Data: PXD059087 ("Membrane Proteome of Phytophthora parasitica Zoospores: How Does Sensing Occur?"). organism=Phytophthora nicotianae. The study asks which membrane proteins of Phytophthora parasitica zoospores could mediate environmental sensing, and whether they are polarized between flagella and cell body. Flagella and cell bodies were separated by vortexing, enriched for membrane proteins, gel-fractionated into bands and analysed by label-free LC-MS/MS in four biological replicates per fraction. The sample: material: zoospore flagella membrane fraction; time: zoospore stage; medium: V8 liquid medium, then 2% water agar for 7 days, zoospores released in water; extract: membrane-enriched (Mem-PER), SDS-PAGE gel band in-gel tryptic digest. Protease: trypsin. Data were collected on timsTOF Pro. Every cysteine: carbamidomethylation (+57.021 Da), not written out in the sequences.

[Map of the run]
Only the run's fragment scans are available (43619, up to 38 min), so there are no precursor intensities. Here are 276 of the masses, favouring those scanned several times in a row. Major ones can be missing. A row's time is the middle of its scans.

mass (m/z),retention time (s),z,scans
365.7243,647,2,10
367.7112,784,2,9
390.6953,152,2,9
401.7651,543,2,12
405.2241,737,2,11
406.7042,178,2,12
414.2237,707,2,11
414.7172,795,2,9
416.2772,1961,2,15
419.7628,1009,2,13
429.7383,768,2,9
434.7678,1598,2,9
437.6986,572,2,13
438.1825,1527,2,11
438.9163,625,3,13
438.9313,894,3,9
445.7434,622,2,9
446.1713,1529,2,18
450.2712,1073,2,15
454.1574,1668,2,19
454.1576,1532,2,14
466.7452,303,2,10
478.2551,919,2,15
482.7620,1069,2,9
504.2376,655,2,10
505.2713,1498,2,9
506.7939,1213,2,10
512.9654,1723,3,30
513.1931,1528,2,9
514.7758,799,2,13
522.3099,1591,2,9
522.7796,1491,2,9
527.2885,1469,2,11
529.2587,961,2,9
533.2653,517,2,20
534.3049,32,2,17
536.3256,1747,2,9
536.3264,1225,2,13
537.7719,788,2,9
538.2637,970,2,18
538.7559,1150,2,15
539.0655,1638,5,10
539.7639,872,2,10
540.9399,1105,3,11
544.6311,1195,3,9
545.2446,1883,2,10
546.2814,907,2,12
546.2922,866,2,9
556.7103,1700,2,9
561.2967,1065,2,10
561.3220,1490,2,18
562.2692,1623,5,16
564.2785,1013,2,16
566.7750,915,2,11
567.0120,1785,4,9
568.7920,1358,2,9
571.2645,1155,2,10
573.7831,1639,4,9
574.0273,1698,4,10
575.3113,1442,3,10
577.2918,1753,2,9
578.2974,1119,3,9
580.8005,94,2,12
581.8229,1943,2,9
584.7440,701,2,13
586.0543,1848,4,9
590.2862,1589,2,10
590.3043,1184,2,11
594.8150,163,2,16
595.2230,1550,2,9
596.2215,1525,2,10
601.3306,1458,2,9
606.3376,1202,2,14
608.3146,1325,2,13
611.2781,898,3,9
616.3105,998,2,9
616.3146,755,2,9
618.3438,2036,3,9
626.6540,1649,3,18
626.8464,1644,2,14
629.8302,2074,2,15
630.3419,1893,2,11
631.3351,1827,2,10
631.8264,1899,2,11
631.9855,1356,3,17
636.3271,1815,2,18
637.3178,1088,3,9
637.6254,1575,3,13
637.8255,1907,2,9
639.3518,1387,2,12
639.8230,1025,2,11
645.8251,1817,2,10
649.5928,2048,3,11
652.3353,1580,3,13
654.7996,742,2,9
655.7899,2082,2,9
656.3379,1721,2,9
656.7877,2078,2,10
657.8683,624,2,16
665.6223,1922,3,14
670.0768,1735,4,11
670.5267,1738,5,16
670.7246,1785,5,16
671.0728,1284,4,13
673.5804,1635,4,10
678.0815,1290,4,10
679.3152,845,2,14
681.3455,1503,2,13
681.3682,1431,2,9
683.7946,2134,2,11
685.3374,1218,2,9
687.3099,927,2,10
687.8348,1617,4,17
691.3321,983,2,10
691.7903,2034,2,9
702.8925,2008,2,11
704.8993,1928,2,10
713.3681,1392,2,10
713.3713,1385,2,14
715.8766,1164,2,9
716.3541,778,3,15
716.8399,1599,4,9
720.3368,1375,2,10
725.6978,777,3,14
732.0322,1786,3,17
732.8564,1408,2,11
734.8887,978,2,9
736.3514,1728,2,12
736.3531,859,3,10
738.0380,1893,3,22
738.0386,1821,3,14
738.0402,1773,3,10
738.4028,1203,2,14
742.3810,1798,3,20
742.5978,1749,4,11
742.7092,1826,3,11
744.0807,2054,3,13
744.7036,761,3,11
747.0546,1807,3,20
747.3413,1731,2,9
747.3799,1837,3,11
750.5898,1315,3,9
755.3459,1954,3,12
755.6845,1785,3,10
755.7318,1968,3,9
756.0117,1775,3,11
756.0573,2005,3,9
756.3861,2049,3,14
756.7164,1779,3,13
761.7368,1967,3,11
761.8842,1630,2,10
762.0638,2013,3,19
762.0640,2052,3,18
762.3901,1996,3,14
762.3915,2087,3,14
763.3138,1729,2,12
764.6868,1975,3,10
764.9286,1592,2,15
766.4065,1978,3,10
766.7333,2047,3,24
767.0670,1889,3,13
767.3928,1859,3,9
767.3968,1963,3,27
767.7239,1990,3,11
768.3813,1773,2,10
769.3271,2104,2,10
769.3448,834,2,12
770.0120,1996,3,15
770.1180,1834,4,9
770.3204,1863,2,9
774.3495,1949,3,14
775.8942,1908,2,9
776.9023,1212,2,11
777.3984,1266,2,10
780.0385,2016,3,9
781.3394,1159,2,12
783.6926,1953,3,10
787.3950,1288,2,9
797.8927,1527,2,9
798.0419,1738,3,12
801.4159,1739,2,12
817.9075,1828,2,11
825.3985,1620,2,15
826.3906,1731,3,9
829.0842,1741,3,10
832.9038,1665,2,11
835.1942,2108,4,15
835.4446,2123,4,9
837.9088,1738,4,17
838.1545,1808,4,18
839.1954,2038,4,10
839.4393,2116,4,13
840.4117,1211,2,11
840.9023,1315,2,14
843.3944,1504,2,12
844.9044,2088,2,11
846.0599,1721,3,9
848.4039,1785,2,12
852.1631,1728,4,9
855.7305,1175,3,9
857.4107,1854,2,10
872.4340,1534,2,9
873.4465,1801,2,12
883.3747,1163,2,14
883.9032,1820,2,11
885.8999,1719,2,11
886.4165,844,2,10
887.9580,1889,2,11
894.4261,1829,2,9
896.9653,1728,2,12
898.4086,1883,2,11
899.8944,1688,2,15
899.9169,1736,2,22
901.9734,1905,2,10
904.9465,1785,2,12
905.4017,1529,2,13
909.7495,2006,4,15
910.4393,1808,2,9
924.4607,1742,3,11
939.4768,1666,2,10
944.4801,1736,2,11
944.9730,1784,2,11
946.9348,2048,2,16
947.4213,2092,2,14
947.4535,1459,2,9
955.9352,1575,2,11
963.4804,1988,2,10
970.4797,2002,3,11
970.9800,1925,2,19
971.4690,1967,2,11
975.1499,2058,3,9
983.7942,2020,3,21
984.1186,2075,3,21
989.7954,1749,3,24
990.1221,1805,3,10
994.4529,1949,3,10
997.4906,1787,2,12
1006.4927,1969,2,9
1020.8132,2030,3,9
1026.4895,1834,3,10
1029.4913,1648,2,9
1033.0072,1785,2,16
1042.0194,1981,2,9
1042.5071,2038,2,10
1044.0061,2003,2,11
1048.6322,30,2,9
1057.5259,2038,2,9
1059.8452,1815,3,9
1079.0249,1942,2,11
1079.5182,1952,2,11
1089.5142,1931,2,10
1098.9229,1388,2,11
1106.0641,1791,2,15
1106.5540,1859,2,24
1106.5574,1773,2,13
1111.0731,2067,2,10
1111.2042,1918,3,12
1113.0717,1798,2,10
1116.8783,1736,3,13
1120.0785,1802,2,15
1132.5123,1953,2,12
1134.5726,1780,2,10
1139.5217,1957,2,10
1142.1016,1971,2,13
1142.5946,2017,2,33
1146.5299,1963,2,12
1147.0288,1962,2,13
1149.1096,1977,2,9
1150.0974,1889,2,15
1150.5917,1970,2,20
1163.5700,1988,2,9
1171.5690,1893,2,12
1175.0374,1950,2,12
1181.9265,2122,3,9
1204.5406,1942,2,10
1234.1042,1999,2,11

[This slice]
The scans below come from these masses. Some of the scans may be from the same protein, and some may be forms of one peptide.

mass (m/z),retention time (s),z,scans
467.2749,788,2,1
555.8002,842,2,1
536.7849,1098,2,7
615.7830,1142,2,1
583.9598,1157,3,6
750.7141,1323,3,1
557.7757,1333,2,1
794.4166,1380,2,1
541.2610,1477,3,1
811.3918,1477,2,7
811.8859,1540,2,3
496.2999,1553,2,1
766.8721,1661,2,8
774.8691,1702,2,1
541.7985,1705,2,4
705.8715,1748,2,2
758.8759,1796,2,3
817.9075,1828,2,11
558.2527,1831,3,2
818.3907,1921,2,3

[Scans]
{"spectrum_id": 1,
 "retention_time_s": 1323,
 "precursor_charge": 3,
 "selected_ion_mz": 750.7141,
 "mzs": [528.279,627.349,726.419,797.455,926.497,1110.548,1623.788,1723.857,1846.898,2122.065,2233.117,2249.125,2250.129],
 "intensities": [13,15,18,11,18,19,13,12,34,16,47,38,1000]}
What each peak is: 1110.55 -> y10; 1623.79 -> y15; 528.28 -> b5; 627.35 -> b6 +V; 726.42 -> b7 +V; 797.46 -> b8 +A; 926.50 -> b9 +E; 1846.90 -> b17; 2250.13 -> precursor
Assignment: KADNVVVAEVDADNYKDLGSK
Assignment confidence: 90%
Source protein: protein disulfide-isomerase (L916_06093, W2JAB3)

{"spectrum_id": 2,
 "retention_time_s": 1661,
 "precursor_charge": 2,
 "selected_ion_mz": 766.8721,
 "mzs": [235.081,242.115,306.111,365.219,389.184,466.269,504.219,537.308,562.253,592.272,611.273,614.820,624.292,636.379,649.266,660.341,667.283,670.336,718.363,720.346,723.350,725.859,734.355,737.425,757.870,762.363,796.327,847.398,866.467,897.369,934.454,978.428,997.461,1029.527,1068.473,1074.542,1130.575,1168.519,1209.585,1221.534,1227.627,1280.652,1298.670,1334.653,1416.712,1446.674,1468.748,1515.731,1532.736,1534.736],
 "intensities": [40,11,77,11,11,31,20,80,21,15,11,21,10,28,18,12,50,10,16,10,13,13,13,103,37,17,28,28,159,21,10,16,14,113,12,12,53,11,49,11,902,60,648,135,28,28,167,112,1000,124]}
What each peak is: 365.22 -> y3 +AFK; 466.27 -> y4 +T; 537.31 -> y5 +A; 636.38 -> y6 +V; 737.43 -> y7 +T; 866.47 -> y8 +E; 1029.53 -> y9 +Y; 1130.58 -> y10 +T; 1227.63 -> y11 +P; 1298.67 -> y12 +A; 723.35 -> y13^2+ +M(ox); 306.11 -> b3 +SM(ox)A; 504.22 -> b5 +PT; 667.28 -> b6 +Y; 796.33 -> b7 +E; 897.37 -> b8 +T; 1168.52 -> b11 +VAT; 1280.65 -> y12-H2O; 242.12 -> b3-CH4SO; 649.27 -> b6-H2O; 978.43 -> b9-H2O; 1221.53 -> b12-H2O; 757.87 -> precursor-H2O^2+; 1532.74 -> precursor
Assignment: SM(ox)APTYETVATAFK
Assignment confidence: 99%
Source protein: protein disulfide-isomerase (L916_06093, W2JAB3)

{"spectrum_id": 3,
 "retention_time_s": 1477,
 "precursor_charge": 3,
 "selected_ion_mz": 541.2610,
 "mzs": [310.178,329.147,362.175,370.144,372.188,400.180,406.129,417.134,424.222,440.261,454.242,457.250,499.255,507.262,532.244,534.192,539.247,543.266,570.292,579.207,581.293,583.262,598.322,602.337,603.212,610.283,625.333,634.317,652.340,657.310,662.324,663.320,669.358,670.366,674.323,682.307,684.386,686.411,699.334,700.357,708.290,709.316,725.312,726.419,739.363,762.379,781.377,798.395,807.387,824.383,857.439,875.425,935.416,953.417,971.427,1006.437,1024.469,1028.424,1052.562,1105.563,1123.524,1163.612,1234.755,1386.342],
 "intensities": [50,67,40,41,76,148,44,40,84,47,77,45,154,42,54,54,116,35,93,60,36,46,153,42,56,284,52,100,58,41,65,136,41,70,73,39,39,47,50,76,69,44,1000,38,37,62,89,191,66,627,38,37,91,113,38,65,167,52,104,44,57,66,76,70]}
What each peak is: 310.18 -> y2 +YK; 424.22 -> y3 +N; 539.25 -> y4 +D; 610.28 -> y5 +A; 725.31 -> y6 +D; 824.38 -> y7 +V; 953.42 -> y8 +E; 1024.47 -> y9 +A; 1123.52 -> y10 +V; 400.18 -> b4; 499.26 -> b5 +V; 598.32 -> b6 +V; 669.36 -> b7 +A; 798.40 -> b8 +E; 708.29 -> y6-NH3; 935.42 -> y8-H2O; 1006.44 -> y9-H2O; 581.29 -> b6-NH3; 652.34 -> b7-NH3; 781.38 -> b8-NH3; 372.19 -> a4; 329.15 -> int DNV
Assignment: ADNVVVAEVDADNYK
Assignment confidence: 99%
Source protein: protein disulfide-isomerase (L916_06093, W2JAB3)

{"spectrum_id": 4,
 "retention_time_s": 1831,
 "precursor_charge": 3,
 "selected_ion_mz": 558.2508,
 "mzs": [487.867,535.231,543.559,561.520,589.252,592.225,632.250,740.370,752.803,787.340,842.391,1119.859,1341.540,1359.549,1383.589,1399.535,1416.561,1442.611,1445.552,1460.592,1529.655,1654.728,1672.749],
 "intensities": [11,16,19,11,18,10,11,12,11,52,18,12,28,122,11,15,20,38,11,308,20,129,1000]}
What each peak is: 1359.55 -> y12; 1460.59 -> y13 +T; 787.34 -> y14^2+ +L; 1341.54 -> y12-H2O
Assignment: VLTPDNFDEVVDGSK and a calcium ion in place of two protons (+37.947 Da), position not fixed by the fragments
Assignment confidence: 40%
Source protein: protein disulfide-isomerase (L916_06093, W2JAB3), if the peptide is right

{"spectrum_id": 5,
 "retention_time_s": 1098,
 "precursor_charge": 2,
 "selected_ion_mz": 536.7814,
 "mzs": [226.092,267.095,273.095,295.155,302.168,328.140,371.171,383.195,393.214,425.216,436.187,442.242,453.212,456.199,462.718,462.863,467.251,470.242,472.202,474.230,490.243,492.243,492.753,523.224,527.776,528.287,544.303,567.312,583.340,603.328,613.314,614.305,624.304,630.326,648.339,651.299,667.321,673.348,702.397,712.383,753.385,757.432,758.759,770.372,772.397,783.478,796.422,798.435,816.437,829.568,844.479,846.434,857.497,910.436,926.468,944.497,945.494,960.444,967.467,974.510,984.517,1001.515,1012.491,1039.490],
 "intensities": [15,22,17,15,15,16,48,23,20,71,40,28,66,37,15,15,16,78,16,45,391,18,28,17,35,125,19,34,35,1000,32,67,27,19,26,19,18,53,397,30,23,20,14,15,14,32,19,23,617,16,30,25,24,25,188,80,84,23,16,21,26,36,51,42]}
What each peak is: 490.24 -> y3 +WER; 603.33 -> y4 +L; 302.17 -> y4^2+; 702.40 -> y5 +V; 816.44 -> y6 +N; 944.50 -> y7 +Q; 1001.52 -> y8 +G; 371.17 -> b4; 470.24 -> b5 +V; 798.44 -> y6-H2O; 492.75 -> y8-NH3^2+; 453.21 -> b5-NH3; 442.24 -> a5; 527.78 -> precursor-H2O^2+; 528.29 -> int VLWE; 945.49 -> y7 M+1
Assignment: AGQNVLWER
Assignment confidence: 99%
Source protein: Kinesin protein (AM587_10006461, A0A0W8CM09)

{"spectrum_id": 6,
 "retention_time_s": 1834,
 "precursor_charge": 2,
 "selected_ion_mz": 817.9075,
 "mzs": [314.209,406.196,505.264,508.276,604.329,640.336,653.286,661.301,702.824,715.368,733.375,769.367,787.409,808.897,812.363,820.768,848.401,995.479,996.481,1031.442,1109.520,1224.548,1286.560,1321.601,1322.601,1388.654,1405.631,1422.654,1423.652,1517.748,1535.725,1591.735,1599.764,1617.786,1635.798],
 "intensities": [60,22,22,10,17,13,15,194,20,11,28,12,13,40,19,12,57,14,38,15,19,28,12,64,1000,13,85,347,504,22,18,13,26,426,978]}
What each peak is: 406.20 -> y4; 505.26 -> y5 +V; 604.33 -> y6 +V; 733.38 -> y7 +E; 848.40 -> y8 +D; 995.48 -> y9 +F; 1109.52 -> y10 +N; 1224.55 -> y11 +D; 1321.60 -> y12 +P; 661.30 -> y12^2+; 1422.65 -> y13 +T; 1535.73 -> y14 +L; 314.21 -> b3 +VLT; 640.34 -> b6 +PDN; 787.41 -> b7 +F; 715.37 -> y7-H2O; 1405.63 -> y13-NH3; 702.82 -> y13-H2O^2+; 1517.75 -> y14-H2O; 508.28 -> b5-H2O; 808.90 -> precursor-H2O^2+; 1423.65 -> y13 M+1
Assignment: VLTPDNFDEVVDGSK
Assignment confidence: 99%
Source protein: protein disulfide-isomerase (L916_06093, W2JAB3)

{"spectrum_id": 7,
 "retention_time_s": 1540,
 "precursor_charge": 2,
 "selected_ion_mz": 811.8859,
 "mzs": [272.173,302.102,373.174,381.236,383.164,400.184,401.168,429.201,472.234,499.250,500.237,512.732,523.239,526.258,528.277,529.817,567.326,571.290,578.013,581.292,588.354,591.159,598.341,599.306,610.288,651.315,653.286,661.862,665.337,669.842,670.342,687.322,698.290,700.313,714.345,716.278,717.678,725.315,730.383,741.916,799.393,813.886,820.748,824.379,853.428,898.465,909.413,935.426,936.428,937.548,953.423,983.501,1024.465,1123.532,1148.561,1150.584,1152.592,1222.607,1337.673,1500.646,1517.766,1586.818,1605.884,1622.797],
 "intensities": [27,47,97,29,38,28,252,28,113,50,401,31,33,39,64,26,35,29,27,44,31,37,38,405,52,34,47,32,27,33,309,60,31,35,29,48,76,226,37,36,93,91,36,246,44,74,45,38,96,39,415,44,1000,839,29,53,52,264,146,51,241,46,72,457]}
Relative to scan 3, the neutral mass is about 1.00 Da heavier. Recurring here: that scan's y5, y6, y7, y8, y9 and y10. Shifted by that mass: scan 3's b4 to 401.17, b6 to 599.31, b7 to 670.34, b8 to 799.39.
What each peak is: 610.29 -> y5; 725.32 -> y6 +D; 824.38 -> y7 +V; 953.42 -> y8 +E; 1024.47 -> y9 +A; 512.73 -> y9^2+; 1123.53 -> y10 +V; 1222.61 -> y11 +V; 302.10 -> b3 +ADN(deam); 401.17 -> b4 +V; 500.24 -> b5 +V; 599.31 -> b6 +V; 670.34 -> b7 +A; 799.39 -> b8 +E; 898.47 -> b9 +V; 935.43 -> y8-H2O; 581.29 -> b6-H2O; 373.17 -> a4; 429.20 -> int DN(deam)VV
Assignment: ADN(deam)VVVAEVDADNYK
Assignment confidence: 95%
Source protein: protein disulfide-isomerase (L916_06093, W2JAB3)

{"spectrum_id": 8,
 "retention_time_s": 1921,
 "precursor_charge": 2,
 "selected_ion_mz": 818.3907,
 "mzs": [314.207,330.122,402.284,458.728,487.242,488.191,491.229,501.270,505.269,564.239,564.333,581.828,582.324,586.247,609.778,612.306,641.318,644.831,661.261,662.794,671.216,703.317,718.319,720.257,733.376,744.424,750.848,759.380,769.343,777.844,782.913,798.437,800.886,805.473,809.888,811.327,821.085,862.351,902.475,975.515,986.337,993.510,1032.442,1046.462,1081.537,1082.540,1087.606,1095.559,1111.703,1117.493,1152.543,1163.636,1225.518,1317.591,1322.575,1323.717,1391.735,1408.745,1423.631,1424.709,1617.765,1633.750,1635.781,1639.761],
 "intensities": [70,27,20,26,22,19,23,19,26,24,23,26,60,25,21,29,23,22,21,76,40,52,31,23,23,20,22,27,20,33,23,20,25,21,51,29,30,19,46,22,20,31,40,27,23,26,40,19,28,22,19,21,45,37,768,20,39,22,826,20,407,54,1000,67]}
Compared with scan 6, the neutral mass is about 0.97 Da heavier. The peaks in common include scan 6's b3, y5 and y7. Shifted by that mass: that scan's b6 to 641.32, y11 to 1225.52, y12 to 1322.58, y13 to 1423.63.
What each peak is: 505.27 -> y5; 733.38 -> y7 +EV; 1225.52 -> y11; 1322.58 -> y12 +P; 1423.63 -> y13 +T; 314.21 -> b3 +VLT; 641.32 -> b6 +PDN(deam); 1032.44 -> b9 +FDE; 487.24 -> y5-H2O; 703.32 -> y13-H2O^2+; 809.89 -> precursor-NH3^2+; 1635.78 -> precursor
Assignment: VLTPDN(deam)FDEVVDGSK
Assignment confidence: 95%
Source protein: protein disulfide-isomerase (L916_06093, W2JAB3)

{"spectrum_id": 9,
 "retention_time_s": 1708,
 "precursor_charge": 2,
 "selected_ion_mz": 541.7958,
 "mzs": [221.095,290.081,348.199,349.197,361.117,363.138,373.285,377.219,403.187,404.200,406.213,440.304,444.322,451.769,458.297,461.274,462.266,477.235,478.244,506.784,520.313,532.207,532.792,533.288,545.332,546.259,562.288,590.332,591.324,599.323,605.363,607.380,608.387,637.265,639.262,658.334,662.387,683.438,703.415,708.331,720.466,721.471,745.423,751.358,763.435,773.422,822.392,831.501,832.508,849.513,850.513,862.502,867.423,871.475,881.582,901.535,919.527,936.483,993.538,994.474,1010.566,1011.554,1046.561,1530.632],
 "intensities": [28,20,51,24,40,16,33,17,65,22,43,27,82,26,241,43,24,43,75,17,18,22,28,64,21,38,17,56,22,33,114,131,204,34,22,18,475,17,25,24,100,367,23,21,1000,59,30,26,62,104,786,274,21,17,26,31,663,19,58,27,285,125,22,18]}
What each peak is: 458.30 -> y4; 605.36 -> y5 +F; 662.39 -> y6 +G; 763.44 -> y7 +T; 862.50 -> y8 +V; 919.53 -> y9 +G; 221.10 -> b2 +YG; 936.48 -> b9; 745.42 -> y7-H2O; 532.79 -> precursor-H2O^2+; 533.29 -> precursor-NH3^2+
Assignment: YGVTGFPTLK
Assignment confidence: 99%
Source protein: protein disulfide-isomerase (L916_06093, W2JAB3)
Further peaks fit a co-eluting peptide: ACELYAIIK [z=2] - 361.12 -> b3; 607.38 -> y5; 637.27 -> b5; 720.47 -> y6; 849.51 -> y7

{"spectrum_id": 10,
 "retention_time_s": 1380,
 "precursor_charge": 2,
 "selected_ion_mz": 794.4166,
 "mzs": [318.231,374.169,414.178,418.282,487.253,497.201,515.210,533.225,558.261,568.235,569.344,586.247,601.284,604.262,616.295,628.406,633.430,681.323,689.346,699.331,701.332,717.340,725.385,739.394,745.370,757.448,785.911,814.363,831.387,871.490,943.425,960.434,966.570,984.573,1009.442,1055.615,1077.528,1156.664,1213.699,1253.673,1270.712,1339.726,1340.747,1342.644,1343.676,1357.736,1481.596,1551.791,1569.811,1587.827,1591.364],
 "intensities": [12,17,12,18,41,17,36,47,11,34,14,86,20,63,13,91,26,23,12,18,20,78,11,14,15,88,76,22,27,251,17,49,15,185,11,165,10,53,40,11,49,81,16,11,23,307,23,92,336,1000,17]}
What each peak is: 628.41 -> y6; 757.45 -> y7 +E; 871.49 -> y8 +N; 984.57 -> y9 +L; 1055.62 -> y10 +A; 1156.66 -> y11 +T; 1213.70 -> y12 +G; 1270.71 -> y13 +G; 1357.74 -> y14 +S; 533.23 -> b6; 604.26 -> b7 +A; 717.34 -> b8 +L; 831.39 -> b9 +N; 960.43 -> b10 +E; 1342.64 -> b14; 966.57 -> y9-H2O; 1253.67 -> y13-NH3; 1339.73 -> y14-H2O; 515.21 -> b6-H2O; 586.25 -> b7-H2O; 699.33 -> b8-H2O; 814.36 -> b9-NH3; 689.35 -> a8; 785.91 -> precursor-NH3^2+; 1587.83 -> precursor
Assignment: TESGGTALNEPLTAVK
Assignment confidence: 99%
Source protein: Kinesin protein (AM587_10006461, A0A0W8CM09)

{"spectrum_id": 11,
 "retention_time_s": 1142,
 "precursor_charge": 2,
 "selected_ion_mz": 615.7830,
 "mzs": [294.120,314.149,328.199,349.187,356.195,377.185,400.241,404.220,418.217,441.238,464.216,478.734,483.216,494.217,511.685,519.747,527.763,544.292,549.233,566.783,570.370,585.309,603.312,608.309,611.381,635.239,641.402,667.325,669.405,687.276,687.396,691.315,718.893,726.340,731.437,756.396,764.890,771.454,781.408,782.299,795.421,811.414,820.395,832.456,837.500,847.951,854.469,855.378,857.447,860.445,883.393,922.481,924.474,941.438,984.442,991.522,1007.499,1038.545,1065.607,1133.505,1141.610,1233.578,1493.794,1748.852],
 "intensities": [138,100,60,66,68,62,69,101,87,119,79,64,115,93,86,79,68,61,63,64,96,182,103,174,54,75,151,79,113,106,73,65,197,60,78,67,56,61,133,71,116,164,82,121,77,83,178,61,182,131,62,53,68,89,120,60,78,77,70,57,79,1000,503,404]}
What each peak is: 349.19 -> y3 +SSR; 464.22 -> y4 +D; 726.34 -> y6 +YV; 855.38 -> y7 +E; 984.44 -> y8 +E
Assignment: VFEEYVDSSR
Assignment confidence: 70%
Source protein: Protein yippee-like (AM587_10013996, A0A0W8C9T6), if the peptide is right

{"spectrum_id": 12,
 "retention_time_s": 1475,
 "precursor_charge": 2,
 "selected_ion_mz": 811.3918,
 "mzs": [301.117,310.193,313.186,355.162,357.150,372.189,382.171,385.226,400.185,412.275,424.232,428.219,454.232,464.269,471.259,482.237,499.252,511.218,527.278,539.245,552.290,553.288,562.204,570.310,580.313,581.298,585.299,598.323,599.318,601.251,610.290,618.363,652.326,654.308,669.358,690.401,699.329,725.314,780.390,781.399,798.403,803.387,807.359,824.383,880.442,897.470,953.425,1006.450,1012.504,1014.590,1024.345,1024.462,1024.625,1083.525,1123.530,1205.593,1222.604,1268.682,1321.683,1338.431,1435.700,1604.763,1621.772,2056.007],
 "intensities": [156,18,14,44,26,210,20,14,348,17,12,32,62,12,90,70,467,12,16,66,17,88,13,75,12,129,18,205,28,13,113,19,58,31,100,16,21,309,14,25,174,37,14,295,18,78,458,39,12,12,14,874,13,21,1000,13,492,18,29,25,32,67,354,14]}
The same neutral mass as scan 3, in a different charge state and at about the same time. The peaks in common include that scan's b8, y4, y5, y6, y7, y8, y9 and y10.
What each peak is: 539.25 -> y4; 610.29 -> y5 +A; 725.31 -> y6 +D; 824.38 -> y7 +V; 953.43 -> y8 +E; 1024.46 -> y9 +A; 1123.53 -> y10 +V; 1222.60 -> y11 +V; 1321.68 -> y12 +V; 1435.70 -> y13 +N; 301.12 -> b3 +ADN; 400.19 -> b4 +V; 499.25 -> b5 +V; 598.32 -> b6 +V; 669.36 -> b7 +A; 798.40 -> b8 +E; 897.47 -> b9 +V; 1012.50 -> b10 +D; 1083.53 -> b11 +A; 807.36 -> y7-NH3; 1006.45 -> y9-H2O; 382.17 -> b4-H2O; 580.31 -> b6-H2O; 581.30 -> b6-NH3; 652.33 -> b7-NH3; 780.39 -> b8-H2O; 880.44 -> b9-NH3; 372.19 -> a4; 471.26 -> a5; 1621.77 -> precursor; 313.19 -> int NVV; 428.22 -> int DNVV
Assignment: ADNVVVAEVDADNYK
Assignment confidence: 99%
Source protein: protein disulfide-isomerase (L916_06093, W2JAB3)

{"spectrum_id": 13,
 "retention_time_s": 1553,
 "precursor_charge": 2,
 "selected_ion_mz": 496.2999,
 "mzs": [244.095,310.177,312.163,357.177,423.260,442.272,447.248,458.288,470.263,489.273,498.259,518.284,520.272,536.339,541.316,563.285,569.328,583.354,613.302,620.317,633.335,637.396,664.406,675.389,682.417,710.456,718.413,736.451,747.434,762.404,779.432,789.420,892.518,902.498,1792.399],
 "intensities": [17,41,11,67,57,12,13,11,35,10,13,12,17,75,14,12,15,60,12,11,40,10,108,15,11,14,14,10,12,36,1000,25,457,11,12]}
What each peak is: 310.18 -> y2 +YK; 423.26 -> y3 +I; 536.34 -> y4 +L; 664.41 -> y5 +Q; 779.43 -> y6 +D; 892.52 -> y7 +L; 569.33 -> b5; 682.42 -> b6 +I; 762.40 -> y6-NH3; 244.10 -> int DQ; 357.18 -> int LDQ; 470.26 -> int LDQL
Assignment: VLDQLIYK
Assignment confidence: 99%
Source protein: Mannitol 2-dehydrogenase (AM587_10015047, A0A0W8C9Y2)

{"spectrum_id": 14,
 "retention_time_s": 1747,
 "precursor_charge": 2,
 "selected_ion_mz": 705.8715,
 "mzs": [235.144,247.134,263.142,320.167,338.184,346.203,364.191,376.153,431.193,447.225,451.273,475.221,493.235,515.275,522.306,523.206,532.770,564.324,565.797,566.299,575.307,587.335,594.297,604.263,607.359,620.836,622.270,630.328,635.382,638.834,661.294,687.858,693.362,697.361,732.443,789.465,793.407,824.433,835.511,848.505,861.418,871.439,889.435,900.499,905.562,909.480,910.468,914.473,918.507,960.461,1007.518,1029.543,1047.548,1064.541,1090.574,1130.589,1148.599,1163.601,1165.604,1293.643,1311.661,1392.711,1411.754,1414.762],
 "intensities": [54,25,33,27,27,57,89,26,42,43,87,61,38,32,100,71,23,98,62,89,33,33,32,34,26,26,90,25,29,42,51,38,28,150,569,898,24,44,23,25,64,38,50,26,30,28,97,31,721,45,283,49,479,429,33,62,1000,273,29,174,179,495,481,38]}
What each peak is: 338.18 -> y2 +YR; 451.27 -> y3 +L; 522.31 -> y4 +A; 635.38 -> y5 +L; 732.44 -> y6 +P; 789.47 -> y7 +G; 918.51 -> y8 +E; 1047.55 -> y9 +E; 1148.60 -> y10 +T; 1311.66 -> y11 +Y; 263.14 -> b2 +VY; 364.19 -> b3 +T; 493.24 -> b4 +E; 622.27 -> b5 +E; 889.44 -> b8 +GPL; 960.46 -> b9 +A; 900.50 -> y8-H2O; 1029.54 -> y9-H2O; 515.28 -> y9-H2O^2+; 1130.59 -> y10-H2O; 565.80 -> y10-H2O^2+; 1293.64 -> y11-H2O; 475.22 -> b4-H2O; 604.26 -> b5-H2O; 661.29 -> b6-H2O; 235.14 -> a2; 697.36 -> precursor-NH3^2+; 523.21 -> int YTEE
Assignment: VYTEEGPLALYR
Assignment confidence: 99%
Source protein: Uncharacterized protein (L914_08238, W2NEK3)

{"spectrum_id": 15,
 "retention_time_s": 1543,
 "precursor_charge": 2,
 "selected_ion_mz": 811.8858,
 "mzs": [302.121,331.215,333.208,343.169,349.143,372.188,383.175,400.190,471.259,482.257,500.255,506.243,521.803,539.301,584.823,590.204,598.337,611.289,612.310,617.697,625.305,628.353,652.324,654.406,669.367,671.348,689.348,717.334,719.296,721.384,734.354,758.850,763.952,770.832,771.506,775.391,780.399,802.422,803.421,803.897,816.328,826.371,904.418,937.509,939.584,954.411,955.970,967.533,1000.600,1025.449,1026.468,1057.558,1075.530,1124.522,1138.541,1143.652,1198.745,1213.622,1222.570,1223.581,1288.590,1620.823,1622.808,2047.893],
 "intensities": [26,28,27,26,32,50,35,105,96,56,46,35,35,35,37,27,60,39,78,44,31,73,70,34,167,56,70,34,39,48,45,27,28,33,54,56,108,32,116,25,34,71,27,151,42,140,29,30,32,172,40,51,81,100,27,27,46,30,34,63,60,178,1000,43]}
What each peak is: 954.41 -> y8; 1025.45 -> y9 +A; 1124.52 -> y10 +V; 1223.58 -> y11 +V; 612.31 -> y11^2+; 400.19 -> b4; 669.37 -> b7 +VVA; 652.32 -> b7-NH3; 780.40 -> b8-H2O; 372.19 -> a4
Assignment: ADNVVVAEVDADN(deam)YK
Assignment confidence: 25%
Source protein: protein disulfide-isomerase (L916_06093, W2JAB3), if the peptide is right

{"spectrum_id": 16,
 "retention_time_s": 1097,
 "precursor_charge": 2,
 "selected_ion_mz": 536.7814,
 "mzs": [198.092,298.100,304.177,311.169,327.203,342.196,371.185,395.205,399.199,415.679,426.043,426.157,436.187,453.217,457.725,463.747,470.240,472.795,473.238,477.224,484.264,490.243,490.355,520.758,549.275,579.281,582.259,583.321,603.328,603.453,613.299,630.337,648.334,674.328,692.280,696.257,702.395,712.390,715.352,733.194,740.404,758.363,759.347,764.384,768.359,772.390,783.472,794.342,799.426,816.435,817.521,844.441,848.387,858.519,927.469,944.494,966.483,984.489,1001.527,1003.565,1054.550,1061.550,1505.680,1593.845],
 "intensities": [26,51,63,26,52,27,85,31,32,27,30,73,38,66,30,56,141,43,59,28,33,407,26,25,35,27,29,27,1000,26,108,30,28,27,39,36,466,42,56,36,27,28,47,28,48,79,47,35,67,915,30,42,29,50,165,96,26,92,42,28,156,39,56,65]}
The same precursor as scan 5 and at about the same time. The peaks in common include scan 5's b5, y3, y4, y5, y6, y7 and y8.
What each peak is: 490.24 -> y3 +WER; 603.33 -> y4 +L; 702.40 -> y5 +V; 816.44 -> y6 +N; 944.49 -> y7 +Q; 1001.53 -> y8 +G; 470.24 -> b5; 583.32 -> b6 +L; 927.47 -> y7-NH3; 463.75 -> y7-H2O^2+; 984.49 -> y8-NH3; 453.22 -> b5-NH3; 327.20 -> int NVL; 399.20 -> int GQNV
Assignment: AGQNVLWER
Assignment confidence: 99%
Source protein: Kinesin protein (AM587_10006461, A0A0W8CM09)

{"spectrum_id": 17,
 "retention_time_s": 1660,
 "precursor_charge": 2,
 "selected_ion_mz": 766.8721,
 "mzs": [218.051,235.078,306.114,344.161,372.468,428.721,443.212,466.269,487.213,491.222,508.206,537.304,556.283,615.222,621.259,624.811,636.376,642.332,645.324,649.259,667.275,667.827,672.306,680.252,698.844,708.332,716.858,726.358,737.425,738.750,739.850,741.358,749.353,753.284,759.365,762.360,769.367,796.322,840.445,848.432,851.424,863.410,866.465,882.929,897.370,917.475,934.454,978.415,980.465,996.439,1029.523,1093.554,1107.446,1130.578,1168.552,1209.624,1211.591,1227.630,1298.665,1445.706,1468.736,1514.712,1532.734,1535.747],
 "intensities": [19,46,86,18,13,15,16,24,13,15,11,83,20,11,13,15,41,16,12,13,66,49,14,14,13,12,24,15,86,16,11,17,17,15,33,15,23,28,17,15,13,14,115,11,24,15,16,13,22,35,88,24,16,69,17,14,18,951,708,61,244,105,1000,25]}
The same precursor as scan 2 and at about the same time. Shared peaks include that scan's y5, y6, y7, y8, y9, y10, y11 and y12.
What each peak is: 466.27 -> y4; 537.30 -> y5 +A; 636.38 -> y6 +V; 737.43 -> y7 +T; 866.47 -> y8 +E; 1029.52 -> y9 +Y; 1130.58 -> y10 +T; 1227.63 -> y11 +P; 1298.67 -> y12 +A; 1445.71 -> y13 +M(ox); 235.08 -> b2 +SM(ox); 306.11 -> b3 +A; 667.28 -> b6 +PTY; 796.32 -> b7 +E; 897.37 -> b8 +T; 996.44 -> b9 +V; 1209.62 -> y11-H2O; 649.26 -> b6-H2O; 978.42 -> b9-H2O; 1532.73 -> precursor
Assignment: SM(ox)APTYETVATAFK
Assignment confidence: 99%
Source protein: protein disulfide-isomerase (L916_06093, W2JAB3)

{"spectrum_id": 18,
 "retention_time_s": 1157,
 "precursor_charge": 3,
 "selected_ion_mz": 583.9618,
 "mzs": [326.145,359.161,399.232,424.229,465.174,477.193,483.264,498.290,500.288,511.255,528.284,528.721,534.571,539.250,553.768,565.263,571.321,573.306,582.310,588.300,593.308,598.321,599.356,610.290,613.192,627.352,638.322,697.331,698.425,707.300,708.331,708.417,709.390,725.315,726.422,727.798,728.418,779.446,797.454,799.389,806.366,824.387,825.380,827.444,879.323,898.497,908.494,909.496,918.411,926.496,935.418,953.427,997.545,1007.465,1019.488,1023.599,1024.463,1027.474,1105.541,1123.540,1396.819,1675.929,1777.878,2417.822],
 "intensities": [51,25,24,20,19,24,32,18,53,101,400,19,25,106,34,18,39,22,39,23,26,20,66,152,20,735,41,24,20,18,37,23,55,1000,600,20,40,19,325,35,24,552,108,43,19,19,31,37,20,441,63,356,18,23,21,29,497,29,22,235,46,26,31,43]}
Against scan 12, the neutral mass is about 128.09 Da heavier. The peaks in common include scan 12's y4, y5, y6, y7, y8, y9 and y10. Moved by the same mass: scan 12's b4 to 528.28 (b5 here), b5 to 627.35 (b6 here), b6 to 726.42 (b7 here), b7 to 797.45 (b8 here), b8 to 926.50 (b9 here).
What each peak is: 424.23 -> y3 +NYK; 539.25 -> y4 +D; 610.29 -> y5 +A; 725.32 -> y6 +D; 824.39 -> y7 +V; 953.43 -> y8 +E; 1024.46 -> y9 +A; 1123.54 -> y10 +V; 528.28 -> b5; 627.35 -> b6 +V; 726.42 -> b7 +V; 797.45 -> b8 +A; 399.23 -> b8^2+; 926.50 -> b9 +E; 707.30 -> y6-H2O; 806.37 -> y7-H2O; 935.42 -> y8-H2O; 1105.54 -> y10-H2O; 553.77 -> y10-NH3^2+; 511.26 -> b5-NH3; 708.42 -> b7-H2O; 709.39 -> b7-NH3; 779.45 -> b8-H2O; 908.49 -> b9-H2O; 500.29 -> a5; 599.36 -> a6; 698.43 -> a7
Assignment: KADNVVVAEVDADNYK
Assignment confidence: 99%
Source protein: protein disulfide-isomerase (L916_06093, W2JAB3)

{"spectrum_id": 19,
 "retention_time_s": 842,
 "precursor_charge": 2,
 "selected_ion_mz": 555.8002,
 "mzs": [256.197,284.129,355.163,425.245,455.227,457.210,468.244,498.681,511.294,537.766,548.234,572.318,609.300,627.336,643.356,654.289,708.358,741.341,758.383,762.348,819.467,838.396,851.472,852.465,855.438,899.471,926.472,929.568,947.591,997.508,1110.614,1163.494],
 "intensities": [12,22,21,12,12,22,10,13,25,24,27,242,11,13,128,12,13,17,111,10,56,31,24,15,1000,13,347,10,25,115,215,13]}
What each peak is: 572.32 -> y5; 643.36 -> y6 +A; 758.38 -> y7 +D; 855.44 -> y8 +P; 926.47 -> y9 +A; 997.51 -> y10 +A; 468.24 -> b5; 455.23 -> y9-NH3^2+; 355.16 -> int AAPD
Assignment: IAAPDAPSVNR
Assignment confidence: 99%
Source protein: Kinesin protein (AM587_10006461, A0A0W8CM09)

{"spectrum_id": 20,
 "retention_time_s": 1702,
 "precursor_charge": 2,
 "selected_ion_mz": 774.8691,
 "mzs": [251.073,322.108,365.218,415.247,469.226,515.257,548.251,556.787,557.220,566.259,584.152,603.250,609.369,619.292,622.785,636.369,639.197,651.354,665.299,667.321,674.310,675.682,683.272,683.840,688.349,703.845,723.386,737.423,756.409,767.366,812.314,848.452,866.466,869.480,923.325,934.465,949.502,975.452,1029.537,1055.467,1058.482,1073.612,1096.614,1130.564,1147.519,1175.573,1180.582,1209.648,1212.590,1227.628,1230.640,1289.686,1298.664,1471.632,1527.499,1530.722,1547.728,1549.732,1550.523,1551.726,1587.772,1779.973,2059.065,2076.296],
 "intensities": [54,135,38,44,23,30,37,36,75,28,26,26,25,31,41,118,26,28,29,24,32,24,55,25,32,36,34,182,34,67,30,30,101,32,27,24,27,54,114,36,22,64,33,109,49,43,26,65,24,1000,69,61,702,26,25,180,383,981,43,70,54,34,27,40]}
Against scan 2, the neutral mass is about 15.99 Da heavier. The peaks in common include that scan's y3, y6, y7, y8, y9, y10, y11 and y12. Moved by the same mass: that scan's b3 to 322.11, b6 to 683.27, b7 to 812.31.
What each peak is: 365.22 -> y3 +AFK; 636.37 -> y6 +VAT; 737.42 -> y7 +T; 866.47 -> y8 +E; 1029.54 -> y9 +Y; 515.26 -> y9^2+; 1130.56 -> y10 +T; 1227.63 -> y11 +P; 1298.66 -> y12 +A; 251.07 -> b2 +SM(diox); 322.11 -> b3 +A; 683.27 -> b6 +PTY; 812.31 -> b7 +E; 848.45 -> y8-H2O; 556.79 -> y10-H2O^2+
Assignment: SM(diox)APTYETVATAFK
Assignment confidence: 90%
Source protein: protein disulfide-isomerase (L916_06093, W2JAB3)

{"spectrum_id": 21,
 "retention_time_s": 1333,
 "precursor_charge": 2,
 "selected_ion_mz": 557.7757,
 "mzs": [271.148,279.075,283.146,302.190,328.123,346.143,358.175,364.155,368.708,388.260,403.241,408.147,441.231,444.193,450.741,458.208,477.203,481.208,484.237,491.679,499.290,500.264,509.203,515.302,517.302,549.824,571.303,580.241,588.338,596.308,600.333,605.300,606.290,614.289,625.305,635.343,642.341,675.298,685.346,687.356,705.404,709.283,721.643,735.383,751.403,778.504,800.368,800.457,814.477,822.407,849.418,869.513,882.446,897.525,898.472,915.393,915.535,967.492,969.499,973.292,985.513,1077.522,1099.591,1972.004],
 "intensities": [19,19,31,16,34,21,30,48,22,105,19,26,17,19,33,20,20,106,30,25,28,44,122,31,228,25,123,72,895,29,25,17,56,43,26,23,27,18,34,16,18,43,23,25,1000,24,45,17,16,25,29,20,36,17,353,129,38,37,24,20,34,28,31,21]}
What each peak is: 388.26 -> y3 +LQK; 517.30 -> y4 +E; 588.34 -> y5 +A; 751.40 -> y6 +Y; 898.47 -> y7 +F; 985.51 -> y8 +S; 364.16 -> b3 +ESF; 499.29 -> y4-H2O; 571.30 -> y5-NH3; 441.23 -> y7-NH3^2+; 967.49 -> y8-H2O; 346.14 -> b3-H2O; 509.20 -> b4-H2O; 580.24 -> b5-H2O; 709.28 -> b6-H2O
Assignment: ESFYAELQK
Assignment confidence: 99%
Source protein: Kinesin protein (AM587_10006461, A0A0W8CM09)

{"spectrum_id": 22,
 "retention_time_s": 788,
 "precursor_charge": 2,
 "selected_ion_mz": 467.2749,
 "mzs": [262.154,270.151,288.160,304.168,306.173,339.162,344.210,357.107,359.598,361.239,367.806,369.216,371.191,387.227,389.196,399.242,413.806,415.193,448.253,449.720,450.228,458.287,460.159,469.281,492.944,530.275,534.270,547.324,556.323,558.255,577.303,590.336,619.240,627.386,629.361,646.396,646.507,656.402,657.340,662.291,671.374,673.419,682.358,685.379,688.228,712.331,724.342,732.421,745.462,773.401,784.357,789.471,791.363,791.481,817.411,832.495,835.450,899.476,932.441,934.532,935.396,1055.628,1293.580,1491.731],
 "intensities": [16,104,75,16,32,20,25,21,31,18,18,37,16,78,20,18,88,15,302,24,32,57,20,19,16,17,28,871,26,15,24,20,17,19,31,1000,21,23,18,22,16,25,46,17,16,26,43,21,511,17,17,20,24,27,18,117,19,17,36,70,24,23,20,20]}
What each peak is: 262.15 -> y2 +SR; 448.25 -> y4 +SV; 547.32 -> y5 +V; 646.40 -> y6 +V; 745.46 -> y7 +V; 832.50 -> y8 +S; 288.16 -> b3 +TSV; 387.23 -> b4 +V; 629.36 -> y6-NH3; 270.15 -> b3-H2O; 369.22 -> b4-H2O
Assignment: TSVVVSVSR
Assignment confidence: 99%
Source protein: Kinesin protein (AM587_10006461, A0A0W8CM09)

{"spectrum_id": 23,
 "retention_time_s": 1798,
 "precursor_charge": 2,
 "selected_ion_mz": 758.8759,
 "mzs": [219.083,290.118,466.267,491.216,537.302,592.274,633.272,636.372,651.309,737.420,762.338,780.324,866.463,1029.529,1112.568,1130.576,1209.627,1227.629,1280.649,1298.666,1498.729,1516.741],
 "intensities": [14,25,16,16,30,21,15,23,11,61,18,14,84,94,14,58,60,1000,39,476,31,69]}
Compared with scan 2, the neutral mass is about 15.99 Da lighter. The peaks in common include scan 2's y5, y6, y7, y8, y9, y10, y11 and y12. Moved by the same mass: scan 2's b3 to 290.12, b7 to 780.32.
What each peak is: 466.27 -> y4; 537.30 -> y5 +A; 636.37 -> y6 +V; 737.42 -> y7 +T; 866.46 -> y8 +E; 1029.53 -> y9 +Y; 1130.58 -> y10 +T; 1227.63 -> y11 +P; 1298.67 -> y12 +A; 219.08 -> b2 +SM; 290.12 -> b3 +A; 780.32 -> b7; 1112.57 -> y10-H2O; 1209.63 -> y11-H2O; 1280.65 -> y12-H2O; 633.27 -> b6-H2O; 1516.74 -> precursor; 491.22 -> int PTYE
Assignment: SMAPTYETVATAFK
Assignment confidence: 99%
Source protein: protein disulfide-isomerase (L916_06093, W2JAB3)

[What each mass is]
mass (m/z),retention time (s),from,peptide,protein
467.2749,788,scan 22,TSVVVSVSR,Kinesin protein (A0A0W8CM09)
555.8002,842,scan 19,IAAPDAPSVNR,Kinesin protein (A0A0W8CM09)
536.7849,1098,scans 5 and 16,AGQNVLWER,Kinesin protein (A0A0W8CM09)
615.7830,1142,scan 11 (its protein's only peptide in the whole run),VFEEYVDSSR (uncertain),"Protein yippee-like (A0A0W8C9T6), if the peptide is right (rests on one peptide)"
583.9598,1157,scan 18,KADNVVVAEVDADNYK,protein disulfide-isomerase (W2JAB3)
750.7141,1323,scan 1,KADNVVVAEVDADNYKDLGSK,protein disulfide-isomerase (W2JAB3)
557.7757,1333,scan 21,ESFYAELQK,Kinesin protein (A0A0W8CM09)
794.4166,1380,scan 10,TESGGTALNEPLTAVK,Kinesin protein (A0A0W8CM09)
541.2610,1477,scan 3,ADNVVVAEVDADNYK,protein disulfide-isomerase (W2JAB3)
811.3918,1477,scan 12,ADNVVVAEVDADNYK,protein disulfide-isomerase (W2JAB3)
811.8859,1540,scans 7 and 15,ADN(deam)VVVAEVDADNYK,protein disulfide-isomerase (W2JAB3)
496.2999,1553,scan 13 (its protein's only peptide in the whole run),VLDQLIYK,Mannitol 2-dehydrogenase (A0A0W8C9Y2) (rests on one peptide)
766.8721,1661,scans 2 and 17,SM(ox)APTYETVATAFK,protein disulfide-isomerase (W2JAB3)
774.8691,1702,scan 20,SM(diox)APTYETVATAFK,protein disulfide-isomerase (W2JAB3)
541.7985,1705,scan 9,YGVTGFPTLK,protein disulfide-isomerase (W2JAB3)
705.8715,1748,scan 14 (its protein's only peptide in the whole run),VYTEEGPLALYR,Uncharacterized protein (W2NEK3) (rests on one peptide)
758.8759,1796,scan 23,SMAPTYETVATAFK,protein disulfide-isomerase (W2JAB3)
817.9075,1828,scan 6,VLTPDNFDEVVDGSK,protein disulfide-isomerase (W2JAB3)
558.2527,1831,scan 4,VLTPDNFDEVVDGSK with a calcium ion in place of two protons (+37.947 Da); the site is not settled (only a guess),"protein disulfide-isomerase (W2JAB3), if the peptide is right"
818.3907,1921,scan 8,VLTPDN(deam)FDEVVDGSK,protein disulfide-isomerase (W2JAB3)

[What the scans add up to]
- Scans 1, 2, 3, 6, 7, 8, 9, 12, 17, 18, 20 and 23: 6 peptides of protein disulfide-isomerase (L916_06093, W2JAB3). These scans cover residues 25-39 and 55-99 of its 362 residues. Scans 4 and 15 may belong here too.
- Scans 5, 10, 16, 19, 21 and 22: 5 peptides of Kinesin protein (AM587_10006461, A0A0W8CM09). These scans cover residues 36-44, 478-486, 1142-1152, 1366-1381 and 1509-1517 of its 1617 residues.